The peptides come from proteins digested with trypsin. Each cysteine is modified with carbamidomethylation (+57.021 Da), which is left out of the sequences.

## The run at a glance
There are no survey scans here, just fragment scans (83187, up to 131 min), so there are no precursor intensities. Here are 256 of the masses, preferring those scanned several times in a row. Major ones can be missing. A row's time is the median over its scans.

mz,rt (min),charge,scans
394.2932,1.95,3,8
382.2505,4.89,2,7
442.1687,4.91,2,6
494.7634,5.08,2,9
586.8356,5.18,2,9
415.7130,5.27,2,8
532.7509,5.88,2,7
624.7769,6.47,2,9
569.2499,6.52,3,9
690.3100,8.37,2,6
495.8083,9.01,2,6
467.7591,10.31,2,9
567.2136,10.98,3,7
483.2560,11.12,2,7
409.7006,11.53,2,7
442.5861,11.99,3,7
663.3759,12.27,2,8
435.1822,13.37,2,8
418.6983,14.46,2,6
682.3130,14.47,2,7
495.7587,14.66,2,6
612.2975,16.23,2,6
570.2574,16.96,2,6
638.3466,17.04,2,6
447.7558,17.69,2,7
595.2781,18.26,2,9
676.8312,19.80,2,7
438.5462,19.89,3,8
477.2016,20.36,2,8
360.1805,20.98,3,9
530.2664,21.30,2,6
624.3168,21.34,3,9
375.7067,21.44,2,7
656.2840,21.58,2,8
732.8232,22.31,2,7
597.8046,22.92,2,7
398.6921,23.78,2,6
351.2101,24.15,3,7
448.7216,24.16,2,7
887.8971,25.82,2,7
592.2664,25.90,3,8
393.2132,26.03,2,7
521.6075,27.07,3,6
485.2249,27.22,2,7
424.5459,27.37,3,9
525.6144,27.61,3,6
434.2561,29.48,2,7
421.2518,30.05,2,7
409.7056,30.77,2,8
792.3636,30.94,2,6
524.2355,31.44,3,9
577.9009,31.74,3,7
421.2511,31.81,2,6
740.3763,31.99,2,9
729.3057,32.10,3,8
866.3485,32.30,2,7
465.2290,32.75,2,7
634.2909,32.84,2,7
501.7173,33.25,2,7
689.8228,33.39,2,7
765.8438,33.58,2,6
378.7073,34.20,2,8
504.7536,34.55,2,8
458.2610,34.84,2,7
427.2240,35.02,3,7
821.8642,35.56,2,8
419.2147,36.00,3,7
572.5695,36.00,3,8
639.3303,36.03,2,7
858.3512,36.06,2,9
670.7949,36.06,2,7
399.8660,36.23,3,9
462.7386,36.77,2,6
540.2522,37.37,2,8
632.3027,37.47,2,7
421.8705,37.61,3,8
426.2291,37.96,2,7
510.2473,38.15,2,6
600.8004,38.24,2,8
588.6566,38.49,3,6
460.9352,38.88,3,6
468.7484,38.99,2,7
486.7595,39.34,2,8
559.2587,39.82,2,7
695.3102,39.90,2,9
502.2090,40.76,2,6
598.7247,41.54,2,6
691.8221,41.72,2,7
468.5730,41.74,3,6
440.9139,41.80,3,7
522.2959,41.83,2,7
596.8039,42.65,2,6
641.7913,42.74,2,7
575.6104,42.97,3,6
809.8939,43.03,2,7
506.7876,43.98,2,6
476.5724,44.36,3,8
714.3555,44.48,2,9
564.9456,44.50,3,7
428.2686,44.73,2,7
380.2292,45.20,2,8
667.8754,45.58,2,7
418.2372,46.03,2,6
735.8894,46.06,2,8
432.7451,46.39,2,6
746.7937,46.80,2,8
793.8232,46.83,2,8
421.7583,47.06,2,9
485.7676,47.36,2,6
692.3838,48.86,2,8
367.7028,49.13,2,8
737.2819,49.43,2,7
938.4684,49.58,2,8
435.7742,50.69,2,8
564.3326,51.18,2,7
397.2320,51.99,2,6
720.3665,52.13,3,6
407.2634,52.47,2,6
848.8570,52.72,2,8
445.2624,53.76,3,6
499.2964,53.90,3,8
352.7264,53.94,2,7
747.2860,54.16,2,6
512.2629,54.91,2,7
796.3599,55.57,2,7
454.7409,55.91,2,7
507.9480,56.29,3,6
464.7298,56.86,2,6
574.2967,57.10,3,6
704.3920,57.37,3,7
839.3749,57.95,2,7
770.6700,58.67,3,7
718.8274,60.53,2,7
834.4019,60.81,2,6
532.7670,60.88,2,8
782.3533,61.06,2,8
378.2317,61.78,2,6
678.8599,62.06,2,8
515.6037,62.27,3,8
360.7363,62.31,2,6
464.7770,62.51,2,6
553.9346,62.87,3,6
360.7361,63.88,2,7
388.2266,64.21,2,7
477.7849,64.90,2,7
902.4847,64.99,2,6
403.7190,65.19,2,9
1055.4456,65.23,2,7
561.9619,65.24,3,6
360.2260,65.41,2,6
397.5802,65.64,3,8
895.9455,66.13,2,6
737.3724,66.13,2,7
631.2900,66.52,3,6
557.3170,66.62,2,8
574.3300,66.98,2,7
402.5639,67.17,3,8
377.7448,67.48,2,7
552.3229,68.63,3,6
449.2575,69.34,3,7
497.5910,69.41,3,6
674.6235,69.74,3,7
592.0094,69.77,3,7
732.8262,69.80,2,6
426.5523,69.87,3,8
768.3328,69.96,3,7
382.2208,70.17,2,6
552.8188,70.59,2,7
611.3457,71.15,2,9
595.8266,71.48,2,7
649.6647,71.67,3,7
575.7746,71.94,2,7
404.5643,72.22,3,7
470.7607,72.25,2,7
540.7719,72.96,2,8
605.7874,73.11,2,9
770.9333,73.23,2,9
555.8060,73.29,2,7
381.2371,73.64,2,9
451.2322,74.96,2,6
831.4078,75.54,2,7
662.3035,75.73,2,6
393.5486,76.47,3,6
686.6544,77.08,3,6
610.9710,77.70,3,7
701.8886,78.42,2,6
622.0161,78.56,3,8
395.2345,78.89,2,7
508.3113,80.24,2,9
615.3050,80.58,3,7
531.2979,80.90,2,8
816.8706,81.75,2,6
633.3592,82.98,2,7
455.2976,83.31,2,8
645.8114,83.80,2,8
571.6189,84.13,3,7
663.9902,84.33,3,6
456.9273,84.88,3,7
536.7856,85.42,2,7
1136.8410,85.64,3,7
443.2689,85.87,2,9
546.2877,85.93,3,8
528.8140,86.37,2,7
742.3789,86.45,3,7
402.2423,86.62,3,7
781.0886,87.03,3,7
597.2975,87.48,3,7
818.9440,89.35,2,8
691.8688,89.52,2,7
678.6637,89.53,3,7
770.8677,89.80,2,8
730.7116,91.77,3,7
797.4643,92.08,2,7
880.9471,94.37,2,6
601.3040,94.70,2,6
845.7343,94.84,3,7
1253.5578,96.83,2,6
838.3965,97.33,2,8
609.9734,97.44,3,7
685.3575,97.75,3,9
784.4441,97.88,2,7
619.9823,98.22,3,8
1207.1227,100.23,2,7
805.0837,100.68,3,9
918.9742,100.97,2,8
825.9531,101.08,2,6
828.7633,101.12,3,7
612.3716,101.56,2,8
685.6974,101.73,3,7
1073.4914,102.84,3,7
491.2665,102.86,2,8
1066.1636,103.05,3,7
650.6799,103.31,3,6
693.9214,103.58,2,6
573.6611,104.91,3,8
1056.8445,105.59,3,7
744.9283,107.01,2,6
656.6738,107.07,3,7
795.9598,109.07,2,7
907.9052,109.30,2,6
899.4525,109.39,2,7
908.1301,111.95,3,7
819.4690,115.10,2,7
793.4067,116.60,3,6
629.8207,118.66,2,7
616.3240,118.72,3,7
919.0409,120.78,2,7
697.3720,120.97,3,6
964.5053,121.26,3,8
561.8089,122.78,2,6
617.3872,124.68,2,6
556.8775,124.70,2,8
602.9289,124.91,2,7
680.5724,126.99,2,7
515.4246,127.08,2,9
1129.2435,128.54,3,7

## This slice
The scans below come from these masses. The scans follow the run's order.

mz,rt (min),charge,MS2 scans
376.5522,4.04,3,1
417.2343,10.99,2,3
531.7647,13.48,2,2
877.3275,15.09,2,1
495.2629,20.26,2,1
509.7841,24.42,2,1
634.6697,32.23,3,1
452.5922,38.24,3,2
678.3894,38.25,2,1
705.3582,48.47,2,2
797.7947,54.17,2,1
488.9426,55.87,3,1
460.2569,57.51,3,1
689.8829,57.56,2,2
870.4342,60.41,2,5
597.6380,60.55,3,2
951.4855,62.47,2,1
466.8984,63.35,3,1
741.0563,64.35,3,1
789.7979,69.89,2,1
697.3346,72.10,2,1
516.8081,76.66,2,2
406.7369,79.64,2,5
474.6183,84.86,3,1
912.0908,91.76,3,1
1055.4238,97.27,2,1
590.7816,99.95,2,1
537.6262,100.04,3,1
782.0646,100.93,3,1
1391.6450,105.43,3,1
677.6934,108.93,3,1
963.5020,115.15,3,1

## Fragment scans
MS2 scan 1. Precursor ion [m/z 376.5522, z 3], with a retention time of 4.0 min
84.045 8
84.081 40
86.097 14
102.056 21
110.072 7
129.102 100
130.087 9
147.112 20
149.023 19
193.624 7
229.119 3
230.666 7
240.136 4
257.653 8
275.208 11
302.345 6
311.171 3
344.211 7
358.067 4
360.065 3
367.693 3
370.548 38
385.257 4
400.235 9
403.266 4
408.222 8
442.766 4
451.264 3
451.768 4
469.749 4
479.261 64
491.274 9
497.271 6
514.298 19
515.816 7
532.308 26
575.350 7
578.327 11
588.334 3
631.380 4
Ion assignments: 147.112: y(1); 275.208: y(2); 403.266: y(3); 532.308: y(4); 631.380: y(5); 400.235: y(7)²⁺; 497.271: b(5); 491.274: b(9)²⁺; 129.102: y(1)-H2O; 130.087: y(1)-NH3; 385.257: y(3)-H2O; 193.624: y(3)-NH3²⁺; 514.298: y(4)-H2O; 257.653: y(4)-H2O²⁺; 311.171: b(3)-H2O; 408.222: b(4)-H2O; 479.261: b(5)-H2O; 240.136: b(5)-H2O²⁺; 578.327: b(6)-H2O; 102.056: a(1); 370.548: prec-H2O³⁺; 229.119: internal VE; 84.045: imm. E-H2O; 84.081: imm. K-NH3
Top hit: EAKPAVEQKK
How sure: very strong

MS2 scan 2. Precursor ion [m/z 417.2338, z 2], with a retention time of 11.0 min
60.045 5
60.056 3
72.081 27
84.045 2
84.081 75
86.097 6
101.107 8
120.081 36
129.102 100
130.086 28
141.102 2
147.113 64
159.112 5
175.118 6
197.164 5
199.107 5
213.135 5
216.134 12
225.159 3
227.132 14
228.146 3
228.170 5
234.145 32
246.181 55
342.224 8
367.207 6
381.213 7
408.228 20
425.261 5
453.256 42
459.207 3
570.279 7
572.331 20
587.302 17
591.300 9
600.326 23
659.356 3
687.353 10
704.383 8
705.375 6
Ion assignments: 147.113: y(1); 234.145: y(2); 381.213: y(3); 228.146: b(2); 453.256: b(4); 227.132: b(4)²⁺; 600.326: b(5); 687.353: b(6); 129.102: y(1)-H2O; 130.086: y(1)-NH3; 216.134: y(2)-H2O; 659.356: y(6)-H2O; 425.261: a(4); 572.331: a(5); 408.228: prec-H2O²⁺; 60.045: imm. S; 84.045: imm. Q-NH3; 84.081: imm. K-NH3; 101.107: imm. K; 120.081: imm. F
Top hit: RAPQFSK
How sure: moderate

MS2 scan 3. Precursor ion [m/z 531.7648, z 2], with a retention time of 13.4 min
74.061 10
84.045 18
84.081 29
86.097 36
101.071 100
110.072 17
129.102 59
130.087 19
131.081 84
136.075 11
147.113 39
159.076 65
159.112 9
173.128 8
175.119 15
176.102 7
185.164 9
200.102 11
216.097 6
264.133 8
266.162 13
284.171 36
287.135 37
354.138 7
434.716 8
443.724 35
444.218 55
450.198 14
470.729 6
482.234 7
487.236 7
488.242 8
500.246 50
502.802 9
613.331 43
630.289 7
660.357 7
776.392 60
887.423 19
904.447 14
Ion assignments: 147.113: y(1); 284.171: y(2); 500.246: y(4); 613.331: y(5); 776.392: y(6); 904.447: y(7); 159.076: b(2); 287.135: b(3); 450.198: b(4); 129.102: y(1)-H2O; 130.087: y(1)-NH3; 266.162: y(2)-H2O; 482.234: y(4)-H2O; 887.423: y(7)-NH3; 443.724: y(7)-H2O²⁺; 444.218: y(7)-NH3²⁺; 131.081: a(2); 200.102: internal AQ; 354.138: internal SEH; 84.045: imm. E-H2O; 84.081: imm. K-NH3; 86.097: imm. L/I; 101.071: imm. Q; 110.072: imm. H; 136.075: imm. Y
Top hit: SAQYISEHK
How sure: very strong

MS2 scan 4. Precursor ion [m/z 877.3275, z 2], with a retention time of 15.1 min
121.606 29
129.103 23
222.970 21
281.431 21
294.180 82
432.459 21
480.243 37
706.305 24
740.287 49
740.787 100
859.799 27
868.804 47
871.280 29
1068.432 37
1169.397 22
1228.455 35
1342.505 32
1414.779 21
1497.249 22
Ion assignments: 294.180: y(2); 480.243: y(4); 1068.432: y(10); 1228.455: y(11); 1342.505: y(12); 740.287: y(13)²⁺; 871.280: b(8); 129.103: y(1)-H2O; 706.305: y(6)-NH3; 868.804: prec-NH3²⁺
Top hit: NCHNCGGACQDGEFK
How sure: very strong

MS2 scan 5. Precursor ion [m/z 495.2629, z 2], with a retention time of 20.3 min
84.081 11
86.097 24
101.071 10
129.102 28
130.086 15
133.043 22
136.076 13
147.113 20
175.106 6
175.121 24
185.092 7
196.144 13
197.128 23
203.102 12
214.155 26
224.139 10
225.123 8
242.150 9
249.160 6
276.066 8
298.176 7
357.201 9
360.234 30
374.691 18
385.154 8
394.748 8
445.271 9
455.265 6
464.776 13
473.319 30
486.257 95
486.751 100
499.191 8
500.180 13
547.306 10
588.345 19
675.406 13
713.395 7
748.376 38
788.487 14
Ion assignments: 175.121: y(1); 360.234: y(3); 473.319: y(4); 588.345: y(5); 748.376: y(6); 374.691: y(6)²⁺; 242.150: b(2); 224.139: b(2)-H2O; 225.123: b(2)-NH3; 385.154: b(3)-NH3; 499.191: b(4)-H2O; 500.180: b(4)-NH3; 101.071: a(1); 214.155: a(2); 486.257: prec-H2O²⁺; 486.751: prec-NH3²⁺; 276.066: internal CD; 84.081: imm. K-NH3; 86.097: imm. L/I; 133.043: imm. C(cam)
Top hit: QLCDIGKR
How sure: very strong

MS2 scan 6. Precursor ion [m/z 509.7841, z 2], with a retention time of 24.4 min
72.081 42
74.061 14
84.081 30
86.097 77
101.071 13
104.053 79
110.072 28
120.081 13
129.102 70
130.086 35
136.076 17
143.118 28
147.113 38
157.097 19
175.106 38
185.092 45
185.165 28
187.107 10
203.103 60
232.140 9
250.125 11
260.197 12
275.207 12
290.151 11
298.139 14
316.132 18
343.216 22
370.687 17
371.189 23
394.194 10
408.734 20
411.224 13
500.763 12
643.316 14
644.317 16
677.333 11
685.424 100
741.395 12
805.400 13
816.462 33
Ion assignments: 147.113: y(1); 275.207: y(2); 685.424: y(6); 343.216: y(6)²⁺; 816.462: y(7); 408.734: y(7)²⁺; 203.103: b(2); 129.102: y(1)-H2O; 130.086: y(1)-NH3; 185.092: b(2)-H2O; 316.132: b(3)-H2O; 74.061: a(1); 175.106: a(2); 298.139: internal PEA; 411.224: internal PEAL; 84.081: imm. K-NH3; 86.097: imm. L/I; 104.053: imm. M
Top hit: TTMPEALKK
How sure: very strong

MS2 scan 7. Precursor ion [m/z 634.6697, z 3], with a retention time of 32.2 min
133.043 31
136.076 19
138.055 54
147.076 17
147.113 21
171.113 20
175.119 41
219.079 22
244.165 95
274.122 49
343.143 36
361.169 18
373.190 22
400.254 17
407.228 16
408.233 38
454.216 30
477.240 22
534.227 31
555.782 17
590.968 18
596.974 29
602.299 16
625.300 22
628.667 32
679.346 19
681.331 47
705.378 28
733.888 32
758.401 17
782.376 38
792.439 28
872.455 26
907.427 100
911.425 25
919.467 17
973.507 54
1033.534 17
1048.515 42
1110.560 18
Ion assignments: 175.119: y(1); 758.401: y(6); 872.455: y(7); 973.507: y(8); 1110.560: y(9); 555.782: y(9)²⁺; 733.888: y(13)²⁺; 596.974: y(17)³⁺; 171.113: b(2); 679.346: b(8); 792.439: b(9); 628.667: prec-H2O³⁺
Top hit: LGAGHTAAIHTNNQELVR
How sure: strong

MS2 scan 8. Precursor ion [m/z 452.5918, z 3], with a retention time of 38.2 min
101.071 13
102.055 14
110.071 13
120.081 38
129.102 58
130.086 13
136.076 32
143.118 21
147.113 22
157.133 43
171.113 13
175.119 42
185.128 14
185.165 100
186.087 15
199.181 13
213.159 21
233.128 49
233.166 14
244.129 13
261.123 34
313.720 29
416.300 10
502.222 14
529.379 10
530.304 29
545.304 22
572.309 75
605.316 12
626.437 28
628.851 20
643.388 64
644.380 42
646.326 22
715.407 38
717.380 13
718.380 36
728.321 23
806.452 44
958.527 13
Ion assignments: 175.119: y(1); 545.304: y(5); 715.407: y(7); 958.527: y(9); 572.309: y(11)²⁺; 628.851: y(12)²⁺; 213.159: b(2); 185.165: a(2); 101.071: imm. Q; 102.055: imm. E
Top hit: VIGQDKAVEAVAR
How sure: very strong

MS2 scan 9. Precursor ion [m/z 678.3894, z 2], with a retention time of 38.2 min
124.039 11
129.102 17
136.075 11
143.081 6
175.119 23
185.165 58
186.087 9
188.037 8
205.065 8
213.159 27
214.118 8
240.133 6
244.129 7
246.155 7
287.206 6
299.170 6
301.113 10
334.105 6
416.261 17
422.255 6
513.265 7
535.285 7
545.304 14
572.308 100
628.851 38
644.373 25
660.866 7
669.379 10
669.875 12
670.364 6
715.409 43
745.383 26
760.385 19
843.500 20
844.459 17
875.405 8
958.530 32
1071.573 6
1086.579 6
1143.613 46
Same neutral mass as scan 8, in a different charge state and at about the same time. Recurring here: scan 8's b(2), y(1), y(5), y(7), y(9), y(11)²⁺ and y(12)²⁺.
Ion assignments: 175.119: y(1); 246.155: y(2); 416.261: y(4); 545.304: y(5); 644.373: y(6); 715.409: y(7); 843.500: y(8); 422.255: y(8)²⁺; 958.530: y(9); 1086.579: y(10); 1143.613: y(11); 572.308: y(11)²⁺; 628.851: y(12)²⁺; 213.159: b(2); 513.265: b(5); 535.285: y(10)-NH3²⁺; 185.165: a(2); 669.379: prec-H2O²⁺; 669.875: prec-NH3²⁺; 186.087: internal GQ; 244.129: internal DK; 299.170: internal IGQ; 301.113: internal GQD
Top hit: VIGQDKAVEAVAR
How sure: strong

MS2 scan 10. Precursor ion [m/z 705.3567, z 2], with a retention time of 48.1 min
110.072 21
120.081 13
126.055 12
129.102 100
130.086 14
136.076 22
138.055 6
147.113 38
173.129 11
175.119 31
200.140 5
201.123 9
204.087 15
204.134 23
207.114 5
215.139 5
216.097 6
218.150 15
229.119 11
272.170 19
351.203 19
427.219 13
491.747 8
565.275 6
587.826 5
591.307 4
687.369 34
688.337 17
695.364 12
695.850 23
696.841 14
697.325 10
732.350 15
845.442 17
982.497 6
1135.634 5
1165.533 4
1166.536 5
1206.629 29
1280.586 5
Ion assignments: 147.113: y(1); 218.150: y(2); 732.350: y(7); 845.442: y(8); 982.497: y(9); 491.747: y(9)²⁺; 591.307: y(11)²⁺; 229.119: b(2); 565.275: b(5); 129.102: y(1)-H2O; 130.086: y(1)-NH3; 200.140: y(2)-H2O; 201.123: a(2); 696.841: prec-NH3²⁺; 110.072: imm. H
Top hit: LDAQHIVDDANAK
How sure: very strong

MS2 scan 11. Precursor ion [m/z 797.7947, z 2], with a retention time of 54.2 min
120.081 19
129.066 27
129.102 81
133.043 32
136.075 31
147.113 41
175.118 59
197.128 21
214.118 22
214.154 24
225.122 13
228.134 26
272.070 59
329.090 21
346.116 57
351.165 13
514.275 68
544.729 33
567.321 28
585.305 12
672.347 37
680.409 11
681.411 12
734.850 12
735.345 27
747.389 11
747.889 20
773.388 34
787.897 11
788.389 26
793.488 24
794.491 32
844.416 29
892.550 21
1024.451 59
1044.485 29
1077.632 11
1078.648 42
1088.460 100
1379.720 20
Ion assignments: 147.113: y(1); 1088.460: y(9); 544.729: y(9)²⁺; 129.102: y(1)-H2O; 272.070: b(2)-H2O; 329.090: b(3)-H2O; 120.081: imm. F; 133.043: imm. C(cam)
Top hit: ECGCPTCM(ox)AFSMK
How sure: weak
Could also be: ECGCPTCMAFSM(ox)K [very weak]

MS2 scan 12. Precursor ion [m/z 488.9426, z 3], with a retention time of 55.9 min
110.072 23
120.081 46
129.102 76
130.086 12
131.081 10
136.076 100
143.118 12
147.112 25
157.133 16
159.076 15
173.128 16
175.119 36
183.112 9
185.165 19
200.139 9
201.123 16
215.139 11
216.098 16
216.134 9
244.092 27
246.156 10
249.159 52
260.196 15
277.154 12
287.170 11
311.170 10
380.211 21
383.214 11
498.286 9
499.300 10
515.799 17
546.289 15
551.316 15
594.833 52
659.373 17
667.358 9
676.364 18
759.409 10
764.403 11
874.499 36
Ion assignments: 175.119: y(1); 546.289: y(4); 659.373: y(5); 874.499: y(7); 515.799: y(9)²⁺; 551.316: y(10)²⁺; 594.833: y(11)²⁺; 676.364: y(12)²⁺; 277.154: b(2); 667.358: y(12)-H2O²⁺; 249.159: a(2); 131.081: internal SA-CO; 159.076: internal SA; 216.098: internal SAG; 216.134: internal SK; 136.076: imm. Y
Top hit: LYSAGVSKIEIER
How sure: very strong

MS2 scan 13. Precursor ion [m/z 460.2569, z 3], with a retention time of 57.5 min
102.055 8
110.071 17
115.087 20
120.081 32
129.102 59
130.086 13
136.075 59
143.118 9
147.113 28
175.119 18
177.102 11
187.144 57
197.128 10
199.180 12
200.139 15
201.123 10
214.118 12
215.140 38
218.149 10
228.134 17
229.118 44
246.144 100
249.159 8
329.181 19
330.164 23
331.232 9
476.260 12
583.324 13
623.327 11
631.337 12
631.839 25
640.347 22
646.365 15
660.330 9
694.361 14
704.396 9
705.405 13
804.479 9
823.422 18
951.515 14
Ion assignments: 147.113: y(1); 218.149: y(2); 331.232: y(3); 823.422: y(7); 951.515: y(8); 476.260: y(8)²⁺; 583.324: y(10)²⁺; 640.347: y(11)²⁺; 214.118: b(2); 129.102: y(1)-H2O; 130.086: y(1)-NH3; 200.139: y(2)-H2O; 201.123: y(2)-NH3; 631.337: y(11)-H2O²⁺; 631.839: y(11)-NH3²⁺; 329.181: internal NTL; 102.055: imm. E; 136.075: imm. Y
Top hit: VNTLKEAYELAK
How sure: very strong

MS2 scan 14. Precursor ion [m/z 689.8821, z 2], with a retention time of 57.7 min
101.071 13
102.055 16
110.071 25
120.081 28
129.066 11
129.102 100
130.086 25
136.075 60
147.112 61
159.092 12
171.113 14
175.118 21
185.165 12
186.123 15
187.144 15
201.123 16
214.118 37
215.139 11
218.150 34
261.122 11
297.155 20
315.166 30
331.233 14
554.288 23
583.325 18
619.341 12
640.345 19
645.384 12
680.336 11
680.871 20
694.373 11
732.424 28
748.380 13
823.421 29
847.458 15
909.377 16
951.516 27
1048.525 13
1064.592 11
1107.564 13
The same neutral mass as scan 13, in a different charge state and at about the same time. The peaks in common include scan 13's b(2), y(1), y(2), y(3), y(7), y(8), y(10)²⁺ and y(11)²⁺.
Ion assignments: 147.112: y(1); 218.150: y(2); 331.233: y(3); 694.373: y(6); 823.421: y(7); 951.516: y(8); 1064.592: y(9); 583.325: y(10)²⁺; 640.345: y(11)²⁺; 214.118: b(2); 315.166: b(3); 1048.525: b(9); 129.102: y(1)-H2O; 130.086: y(1)-NH3; 201.123: y(2)-NH3; 297.155: b(3)-H2O; 186.123: a(2); 680.871: prec-H2O²⁺; 187.144: internal TL-CO; 215.139: internal TL; 102.055: imm. E; 136.075: imm. Y
Top hit: VNTLKEAYELAK
How sure: very strong

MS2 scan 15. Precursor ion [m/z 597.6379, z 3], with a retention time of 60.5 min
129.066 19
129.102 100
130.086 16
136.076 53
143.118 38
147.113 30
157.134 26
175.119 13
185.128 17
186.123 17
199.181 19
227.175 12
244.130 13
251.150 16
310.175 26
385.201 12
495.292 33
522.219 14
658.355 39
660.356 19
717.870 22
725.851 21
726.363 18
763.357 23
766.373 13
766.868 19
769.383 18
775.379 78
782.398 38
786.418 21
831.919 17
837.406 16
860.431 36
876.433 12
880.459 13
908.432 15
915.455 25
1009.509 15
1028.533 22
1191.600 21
Ion assignments: 147.113: y(1); 310.175: y(2); 495.292: y(4); 658.355: y(5); 786.418: y(6); 915.455: y(7); 1028.533: y(8); 1191.600: y(9); 660.356: y(10)²⁺; 717.870: y(11)²⁺; 775.379: y(12)²⁺; 831.919: y(13)²⁺; 860.431: y(14)²⁺; 129.066: b(2); 763.357: b(7); 129.102: y(1)-H2O; 130.086: y(1)-NH3; 769.383: y(6)-NH3; 385.201: y(6)-NH3²⁺; 766.373: y(12)-H2O²⁺; 766.868: y(12)-NH3²⁺; 186.123: internal GK; 244.130: internal DK; 522.219: internal DDKY; 136.076: imm. Y
Top hit: AGIDDKYLEQYGKYK
How sure: very strong

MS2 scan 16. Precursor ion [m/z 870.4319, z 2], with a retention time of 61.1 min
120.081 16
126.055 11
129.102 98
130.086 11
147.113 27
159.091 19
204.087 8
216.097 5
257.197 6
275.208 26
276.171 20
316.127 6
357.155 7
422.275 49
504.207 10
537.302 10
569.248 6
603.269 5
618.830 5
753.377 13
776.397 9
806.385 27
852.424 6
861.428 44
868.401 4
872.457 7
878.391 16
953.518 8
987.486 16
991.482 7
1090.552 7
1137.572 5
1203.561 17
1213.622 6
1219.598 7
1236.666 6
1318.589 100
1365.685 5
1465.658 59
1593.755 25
Ion assignments: 147.113: y(1); 275.208: y(2); 422.275: y(3); 537.302: y(4); 753.377: y(6); 868.401: y(7); 1236.666: y(10); 618.830: y(10)²⁺; 1365.685: y(11); 776.397: y(12)²⁺; 504.207: b(4); 603.269: b(5); 872.457: b(7); 987.486: b(8); 1203.561: b(10); 1318.589: b(11); 1465.658: b(12); 1593.755: b(13); 129.102: y(1)-H2O; 130.086: y(1)-NH3; 257.197: y(2)-H2O; 357.155: b(3)-H2O; 861.428: prec-H2O²⁺; 276.171: internal FK; 316.127: internal WE; 120.081: imm. F; 159.091: imm. W
Top hit: STWEVIRDSEDFKK
How sure: very strong

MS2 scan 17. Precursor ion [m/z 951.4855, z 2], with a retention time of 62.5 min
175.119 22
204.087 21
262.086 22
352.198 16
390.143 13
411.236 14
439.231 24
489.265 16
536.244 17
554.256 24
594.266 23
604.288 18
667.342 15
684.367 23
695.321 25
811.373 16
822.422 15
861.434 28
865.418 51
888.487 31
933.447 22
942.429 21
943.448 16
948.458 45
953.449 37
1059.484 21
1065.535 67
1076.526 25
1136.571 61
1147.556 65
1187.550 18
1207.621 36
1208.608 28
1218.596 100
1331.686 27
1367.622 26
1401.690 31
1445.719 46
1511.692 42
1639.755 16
Ion assignments: 489.265: y(4); 604.288: y(5); 861.434: y(8); 948.458: y(9); 1076.526: y(10); 1147.556: y(11); 1218.596: y(12); 1331.686: y(13); 1445.719: y(14); 684.367: b(8); 1059.484: y(10)-NH3; 439.231: b(6)-H2O; 554.256: b(7)-NH3; 667.342: b(8)-NH3; 1511.692: b(17)-NH3
Top hit: AGAGSINIAAQSGTVDDVQK
How sure: strong
Further peaks fit a co-eluting peptide: TCQGSCAALSGLTGCTTR, 2+, precursor 950.92. Ions: 175.119: y(1); 262.086: b(2); 390.143: b(3); 594.266: y(5); 865.418: y(8); 1065.535: y(10); 1136.571: y(11); 1639.755: y(16)

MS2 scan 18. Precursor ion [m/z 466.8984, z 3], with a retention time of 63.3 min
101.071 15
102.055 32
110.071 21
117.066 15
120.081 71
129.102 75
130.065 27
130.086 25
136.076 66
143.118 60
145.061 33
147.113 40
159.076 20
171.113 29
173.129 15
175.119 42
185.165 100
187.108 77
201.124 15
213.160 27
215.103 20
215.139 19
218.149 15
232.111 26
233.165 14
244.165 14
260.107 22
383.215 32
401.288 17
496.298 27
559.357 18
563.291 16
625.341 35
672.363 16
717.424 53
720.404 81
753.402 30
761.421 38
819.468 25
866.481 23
Ion assignments: 175.119: y(1); 383.215: y(3); 496.298: y(4); 625.341: y(5); 753.402: y(6); 866.481: y(7); 563.291: y(9)²⁺; 145.061: b(2); 117.066: a(2); 101.071: imm. Q; 102.055: imm. E; 110.071: imm. H
Top hit: SGECVLQELAHR
How sure: very strong

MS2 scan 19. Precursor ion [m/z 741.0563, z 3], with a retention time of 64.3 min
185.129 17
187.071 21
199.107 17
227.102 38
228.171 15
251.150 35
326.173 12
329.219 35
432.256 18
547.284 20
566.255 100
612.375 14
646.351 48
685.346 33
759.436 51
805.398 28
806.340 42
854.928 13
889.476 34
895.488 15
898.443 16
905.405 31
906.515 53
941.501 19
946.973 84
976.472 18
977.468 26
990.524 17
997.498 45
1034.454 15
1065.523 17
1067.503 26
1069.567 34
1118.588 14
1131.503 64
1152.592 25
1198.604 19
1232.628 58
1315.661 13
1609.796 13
Ion assignments: 432.256: y(3); 547.284: y(4); 646.351: y(5); 759.436: y(6); 1069.567: y(8); 1198.604: y(9); 1609.796: y(13); 805.398: y(13)²⁺; 854.928: y(14)²⁺; 898.443: y(15)²⁺; 946.973: y(16)²⁺; 997.498: y(17)²⁺; 228.171: b(2); 329.219: b(3); 612.375: b(6); 895.488: b(9); 1152.592: b(11); 1315.661: b(12); 889.476: y(7)-NH3; 199.107: internal TP; 227.102: internal PE
Top hit: KVTPSVGPEQEYFIVDREK
How sure: very strong
Further peaks fit a co-eluting peptide: EGYPEVGM(ox)YYEK, 2+, precursor 740.82. Ions: 187.071: b(2); 806.340: y(6); 905.405: y(7); 1034.454: y(8); 1131.503: y(9)

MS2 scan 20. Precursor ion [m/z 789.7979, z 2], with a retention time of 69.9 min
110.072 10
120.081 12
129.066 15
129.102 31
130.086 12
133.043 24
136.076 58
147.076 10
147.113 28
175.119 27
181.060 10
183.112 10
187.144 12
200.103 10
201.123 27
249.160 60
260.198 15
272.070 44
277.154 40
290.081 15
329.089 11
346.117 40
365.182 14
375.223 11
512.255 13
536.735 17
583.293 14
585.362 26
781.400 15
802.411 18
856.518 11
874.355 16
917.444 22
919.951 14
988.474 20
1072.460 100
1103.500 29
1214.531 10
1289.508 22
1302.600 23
Ion assignments: 147.113: y(1); 365.182: y(3); 512.255: y(4); 583.293: y(5); 874.355: y(7); 1072.460: y(9); 536.735: y(9)²⁺; 1289.508: y(11); 290.081: b(2); 129.102: y(1)-H2O; 130.086: y(1)-NH3; 272.070: b(2)-H2O; 329.089: b(3)-H2O; 120.081: imm. F; 133.043: imm. C(cam)
Top hit: ECGCPTCMAFSMK
How sure: very strong
Further peaks fit a co-eluting peptide: LYAQDADGCPIDIK, 2+, precursor 789.88. Ions: 260.198: y(2); 277.154: b(2); 375.223: y(3); 585.362: y(5); 802.411: y(7); 917.444: y(8); 988.474: y(9); 1103.500: y(10); 1302.600: y(12)

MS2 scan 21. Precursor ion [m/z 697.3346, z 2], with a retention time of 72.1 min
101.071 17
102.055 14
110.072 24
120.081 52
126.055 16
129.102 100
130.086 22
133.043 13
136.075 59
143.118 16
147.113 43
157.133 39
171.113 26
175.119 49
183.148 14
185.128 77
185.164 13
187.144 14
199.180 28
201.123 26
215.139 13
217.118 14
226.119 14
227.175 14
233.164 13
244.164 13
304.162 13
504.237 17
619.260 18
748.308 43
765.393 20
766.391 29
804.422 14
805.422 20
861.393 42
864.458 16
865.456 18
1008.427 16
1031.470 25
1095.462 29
Ion assignments: 175.119: y(1); 304.162: y(2); 504.237: y(4); 619.260: y(5); 748.308: y(6); 861.393: y(7); 1008.427: y(8); 1095.462: y(9); 185.128: b(2); 157.133: a(2); 102.055: imm. E
Top hit: IALSM(ox)IEDAEER via the M+1 peak
How sure: very strong

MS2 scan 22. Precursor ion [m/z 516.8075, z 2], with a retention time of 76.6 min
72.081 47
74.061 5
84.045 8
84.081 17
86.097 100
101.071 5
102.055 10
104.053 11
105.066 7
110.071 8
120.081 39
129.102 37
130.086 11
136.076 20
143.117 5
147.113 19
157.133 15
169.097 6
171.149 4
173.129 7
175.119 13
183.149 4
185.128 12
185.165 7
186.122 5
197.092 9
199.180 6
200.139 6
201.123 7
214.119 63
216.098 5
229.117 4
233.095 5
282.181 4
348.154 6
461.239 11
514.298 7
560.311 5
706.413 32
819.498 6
Ion assignments: 147.113: y(1); 706.413: y(6); 819.498: y(7); 214.119: b(2); 129.102: y(1)-H2O; 130.086: y(1)-NH3; 197.092: b(2)-NH3; 186.122: a(2); 348.154: internal PSY; 461.239: internal IPSY; 560.311: internal PSYLV; 72.081: imm. V; 84.081: imm. K-NH3; 86.097: imm. L/I; 136.076: imm. Y
Top hit: VNIPSYLVK
How sure: moderate

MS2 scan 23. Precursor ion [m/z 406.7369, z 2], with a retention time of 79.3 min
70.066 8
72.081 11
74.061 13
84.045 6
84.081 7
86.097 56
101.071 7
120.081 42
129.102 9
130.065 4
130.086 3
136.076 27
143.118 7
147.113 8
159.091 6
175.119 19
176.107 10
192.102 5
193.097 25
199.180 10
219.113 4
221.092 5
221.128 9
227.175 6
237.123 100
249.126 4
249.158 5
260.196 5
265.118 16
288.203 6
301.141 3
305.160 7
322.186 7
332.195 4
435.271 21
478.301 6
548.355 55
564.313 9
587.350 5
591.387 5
Ion assignments: -
Top hit: unidentified

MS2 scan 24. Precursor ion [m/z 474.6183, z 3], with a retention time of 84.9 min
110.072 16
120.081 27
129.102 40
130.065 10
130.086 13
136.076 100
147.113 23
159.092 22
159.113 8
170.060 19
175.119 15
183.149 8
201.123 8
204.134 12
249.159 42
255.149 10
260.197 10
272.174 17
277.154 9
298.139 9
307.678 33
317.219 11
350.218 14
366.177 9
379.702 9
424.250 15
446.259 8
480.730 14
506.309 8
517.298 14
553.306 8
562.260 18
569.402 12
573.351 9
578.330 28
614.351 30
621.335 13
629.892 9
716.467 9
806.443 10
Ion assignments: 147.113: y(1); 260.197: y(2); 569.402: y(5); 716.467: y(6); 573.351: y(10)²⁺; 629.892: y(11)²⁺; 277.154: b(2); 129.102: y(1)-H2O; 130.086: y(1)-NH3; 249.159: a(2); 120.081: imm. F; 136.076: imm. Y
Top hit: YLETAKFPIVLK
How sure: very strong
Further peaks fit a co-eluting peptide: VIHIDIDPAEIGK, 3+, precursor 473.93. Ions: 204.134: y(2); 317.219: y(3); 350.218: b(3); 446.259: y(4); 517.298: y(5); 578.330: b(5); 614.351: y(6); 806.443: b(7)

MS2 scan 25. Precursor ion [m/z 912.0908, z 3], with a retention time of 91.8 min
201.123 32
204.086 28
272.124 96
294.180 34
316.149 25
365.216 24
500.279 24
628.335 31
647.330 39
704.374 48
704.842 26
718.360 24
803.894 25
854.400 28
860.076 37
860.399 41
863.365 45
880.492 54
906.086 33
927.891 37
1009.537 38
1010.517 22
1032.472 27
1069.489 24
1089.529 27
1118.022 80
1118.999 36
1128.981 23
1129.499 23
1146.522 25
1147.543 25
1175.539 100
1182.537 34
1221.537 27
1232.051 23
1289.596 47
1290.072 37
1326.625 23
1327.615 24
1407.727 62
Ion assignments: 294.180: y(2); 365.216: y(3); 880.492: y(8); 1009.537: y(9); 1326.625: y(12); 1032.472: y(18)²⁺; 1089.529: y(19)²⁺; 1118.022: y(20)²⁺; 1175.539: y(21)²⁺; 1232.051: y(22)²⁺; 1289.596: y(23)²⁺; 272.124: b(3); 863.365: b(16)²⁺; 927.891: b(17)²⁺; 1128.981: b(21)²⁺; 906.086: prec-H2O³⁺
Top hit: GVDLDGNEVERHSSDDEPFSALAFK
How sure: very strong

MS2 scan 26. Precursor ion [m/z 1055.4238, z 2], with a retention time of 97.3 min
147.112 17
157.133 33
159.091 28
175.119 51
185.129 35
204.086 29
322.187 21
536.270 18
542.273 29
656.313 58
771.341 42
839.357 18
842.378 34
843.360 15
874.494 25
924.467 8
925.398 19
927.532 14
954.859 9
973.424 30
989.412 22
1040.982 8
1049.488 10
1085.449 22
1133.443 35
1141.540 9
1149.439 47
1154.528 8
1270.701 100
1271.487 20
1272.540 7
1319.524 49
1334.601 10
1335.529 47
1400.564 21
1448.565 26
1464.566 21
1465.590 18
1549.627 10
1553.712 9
Ion assignments: 175.119: y(1); 322.187: y(2); 542.273: y(4); 656.313: y(5); 771.341: y(6); 842.378: y(7); 973.424: y(8); 1133.443: y(9); 1319.524: y(10); 1448.565: y(11); 1549.627: y(12); 185.129: b(2); 954.859: y(15)-NH3²⁺; 157.133: a(2); 159.091: imm. W
Top hit: AIM(ox)DNTEWCMADNGYFR
How sure: moderate
Could also be: AIMDNTEWCM(ox)ADNGYFR [very weak]

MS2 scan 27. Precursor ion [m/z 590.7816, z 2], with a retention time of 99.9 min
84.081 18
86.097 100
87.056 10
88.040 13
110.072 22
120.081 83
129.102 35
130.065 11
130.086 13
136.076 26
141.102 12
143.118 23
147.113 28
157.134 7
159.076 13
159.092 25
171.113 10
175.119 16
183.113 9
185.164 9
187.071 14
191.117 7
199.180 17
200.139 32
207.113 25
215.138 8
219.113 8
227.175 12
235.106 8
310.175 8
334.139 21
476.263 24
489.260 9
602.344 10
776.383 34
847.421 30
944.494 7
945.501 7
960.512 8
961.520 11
Ion assignments: 175.119: y(1); 476.263: y(4); 776.383: y(6); 847.421: y(7); 187.071: b(2); 334.139: b(3); 88.040: a(1); 159.076: a(2); 87.056: imm. N; 120.081: imm. F; 159.092: imm. W
Top hit: DAFAWNPGFR
How sure: moderate

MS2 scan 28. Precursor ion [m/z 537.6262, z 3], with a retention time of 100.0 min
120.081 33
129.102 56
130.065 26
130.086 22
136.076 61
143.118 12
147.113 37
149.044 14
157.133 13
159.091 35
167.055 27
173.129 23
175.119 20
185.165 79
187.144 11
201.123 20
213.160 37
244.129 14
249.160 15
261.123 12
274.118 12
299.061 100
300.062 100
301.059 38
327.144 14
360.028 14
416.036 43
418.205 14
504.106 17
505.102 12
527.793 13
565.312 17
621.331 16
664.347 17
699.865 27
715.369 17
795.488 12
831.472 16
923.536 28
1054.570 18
Ion assignments: 147.113: y(1); 187.144: y(3)²⁺; 795.488: y(7); 923.536: y(9); 1054.570: y(10); 527.793: y(10)²⁺; 664.347: y(12)²⁺; 699.865: y(13)²⁺; 213.160: b(2); 129.102: y(1)-H2O; 130.086: y(1)-NH3; 185.165: a(2); 159.091: imm. W
Top hit: VLASWMGAHAVDLLK
How sure: strong

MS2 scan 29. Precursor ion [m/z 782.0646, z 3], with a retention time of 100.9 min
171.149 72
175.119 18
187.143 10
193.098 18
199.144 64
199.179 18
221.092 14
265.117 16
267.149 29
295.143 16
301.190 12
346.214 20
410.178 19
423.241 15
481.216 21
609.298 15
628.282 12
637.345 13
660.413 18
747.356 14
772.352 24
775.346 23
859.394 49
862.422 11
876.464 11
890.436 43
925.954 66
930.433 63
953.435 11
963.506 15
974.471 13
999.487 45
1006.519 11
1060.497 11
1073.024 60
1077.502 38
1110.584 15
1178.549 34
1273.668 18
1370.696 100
Ion assignments: 175.119: y(1); 660.413: y(6); 963.506: y(9); 1110.584: y(10); 1370.696: y(12); 890.436: y(17)²⁺; 925.954: y(18)²⁺; 999.487: y(19)²⁺; 1073.024: y(20)²⁺; 199.144: b(2); 346.214: b(3); 171.149: a(2); 267.149: internal FF-CO; 295.143: internal FF
Top hit: VVFFAGGTGHPYFSTDTATVLR via the M+1 peak
How sure: strong

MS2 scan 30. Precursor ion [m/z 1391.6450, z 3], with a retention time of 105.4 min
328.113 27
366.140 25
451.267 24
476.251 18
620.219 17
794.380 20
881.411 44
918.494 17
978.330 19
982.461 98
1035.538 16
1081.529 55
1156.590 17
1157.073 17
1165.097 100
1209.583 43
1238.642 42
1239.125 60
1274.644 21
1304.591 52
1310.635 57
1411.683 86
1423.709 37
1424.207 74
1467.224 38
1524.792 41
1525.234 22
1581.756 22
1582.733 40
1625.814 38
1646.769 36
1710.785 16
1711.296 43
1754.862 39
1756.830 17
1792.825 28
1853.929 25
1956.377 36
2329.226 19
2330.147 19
Ion assignments: -
Top hit: unidentified

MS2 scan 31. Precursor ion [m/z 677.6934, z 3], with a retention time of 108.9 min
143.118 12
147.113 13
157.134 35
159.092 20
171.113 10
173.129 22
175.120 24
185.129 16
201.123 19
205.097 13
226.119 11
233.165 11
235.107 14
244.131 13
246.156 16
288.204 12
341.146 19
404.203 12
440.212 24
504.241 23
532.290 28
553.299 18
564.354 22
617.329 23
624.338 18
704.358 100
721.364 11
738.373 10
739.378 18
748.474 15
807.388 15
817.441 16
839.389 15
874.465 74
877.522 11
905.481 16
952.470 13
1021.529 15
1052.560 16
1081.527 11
Ion assignments: 175.120: y(1); 288.204: y(2); 564.354: y(4); 748.474: y(6); 877.522: y(7); 839.389: b(8); 952.470: b(9); 1081.527: b(10)
Top hit: SGLSHLDELEAEAIYIIR via the M+2 peak
How sure: strong

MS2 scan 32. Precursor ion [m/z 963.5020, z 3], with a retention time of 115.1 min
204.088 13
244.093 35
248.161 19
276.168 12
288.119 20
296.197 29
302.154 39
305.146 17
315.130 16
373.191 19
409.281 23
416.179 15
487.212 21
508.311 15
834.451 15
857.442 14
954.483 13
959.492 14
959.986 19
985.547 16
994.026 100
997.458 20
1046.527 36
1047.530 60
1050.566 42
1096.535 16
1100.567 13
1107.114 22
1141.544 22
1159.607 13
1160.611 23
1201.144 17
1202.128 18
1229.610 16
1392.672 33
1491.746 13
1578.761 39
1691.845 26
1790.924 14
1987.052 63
Ion assignments: 248.161: y(2); 508.311: y(4); 857.442: y(7); 985.547: y(8); 1100.567: y(9); 1229.610: y(10); 1392.672: y(11); 1491.746: y(12); 1578.761: y(13); 1691.845: y(14); 1790.924: y(15); 1987.052: y(17); 994.026: y(17)²⁺; 1050.566: y(18)²⁺; 1107.114: y(19)²⁺; 1201.144: y(21)²⁺; 288.119: b(3); 416.179: b(4); 487.212: b(5); 244.093: internal DQ; 296.197: internal PVV; 302.154: internal GMI; 315.130: internal ADQ; 373.191: internal AGMI; 409.281: internal IPVV
Top hit: TADQAGMIIPVVISVYEDKSFDFITK via the M+1 peak
How sure: very strong

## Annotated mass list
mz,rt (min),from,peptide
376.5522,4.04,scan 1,EAKPAVEQKK
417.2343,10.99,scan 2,RAPQFSK (uncertain)
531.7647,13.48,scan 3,SAQYISEHK
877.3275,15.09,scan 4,NCHNCGGACQDGEFK
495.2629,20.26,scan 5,QLCDIGKR
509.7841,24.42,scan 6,TTMPEALKK
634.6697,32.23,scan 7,LGAGHTAAIHTNNQELVR
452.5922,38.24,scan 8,VIGQDKAVEAVAR
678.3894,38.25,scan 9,VIGQDKAVEAVAR
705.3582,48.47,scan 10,LDAQHIVDDANAK
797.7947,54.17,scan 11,ECGCPTCM(ox)AFSMK (only a guess)
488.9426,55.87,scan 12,LYSAGVSKIEIER
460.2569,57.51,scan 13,VNTLKEAYELAK
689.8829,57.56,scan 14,VNTLKEAYELAK
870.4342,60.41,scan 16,STWEVIRDSEDFKK
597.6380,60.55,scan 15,AGIDDKYLEQYGKYK
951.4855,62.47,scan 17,AGAGSINIAAQSGTVDDVQK
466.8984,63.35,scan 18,SGECVLQELAHR
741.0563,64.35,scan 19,KVTPSVGPEQEYFIVDREK
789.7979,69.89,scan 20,ECGCPTCMAFSMK
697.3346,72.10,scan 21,IALSM(ox)IEDAEER via the M+1 peak
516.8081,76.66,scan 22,VNIPSYLVK (uncertain)
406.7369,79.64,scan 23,no label
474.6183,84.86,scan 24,YLETAKFPIVLK
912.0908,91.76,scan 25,GVDLDGNEVERHSSDDEPFSALAFK
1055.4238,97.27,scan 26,AIM(ox)DNTEWCMADNGYFR (site uncertain)
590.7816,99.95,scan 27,DAFAWNPGFR (uncertain)
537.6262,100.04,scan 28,VLASWMGAHAVDLLK
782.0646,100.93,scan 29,VVFFAGGTGHPYFSTDTATVLR via the M+1 peak
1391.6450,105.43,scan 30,no label
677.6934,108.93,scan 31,SGLSHLDELEAEAIYIIR via the M+2 peak
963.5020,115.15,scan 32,TADQAGMIIPVVISVYEDKSFDFITK via the M+1 peak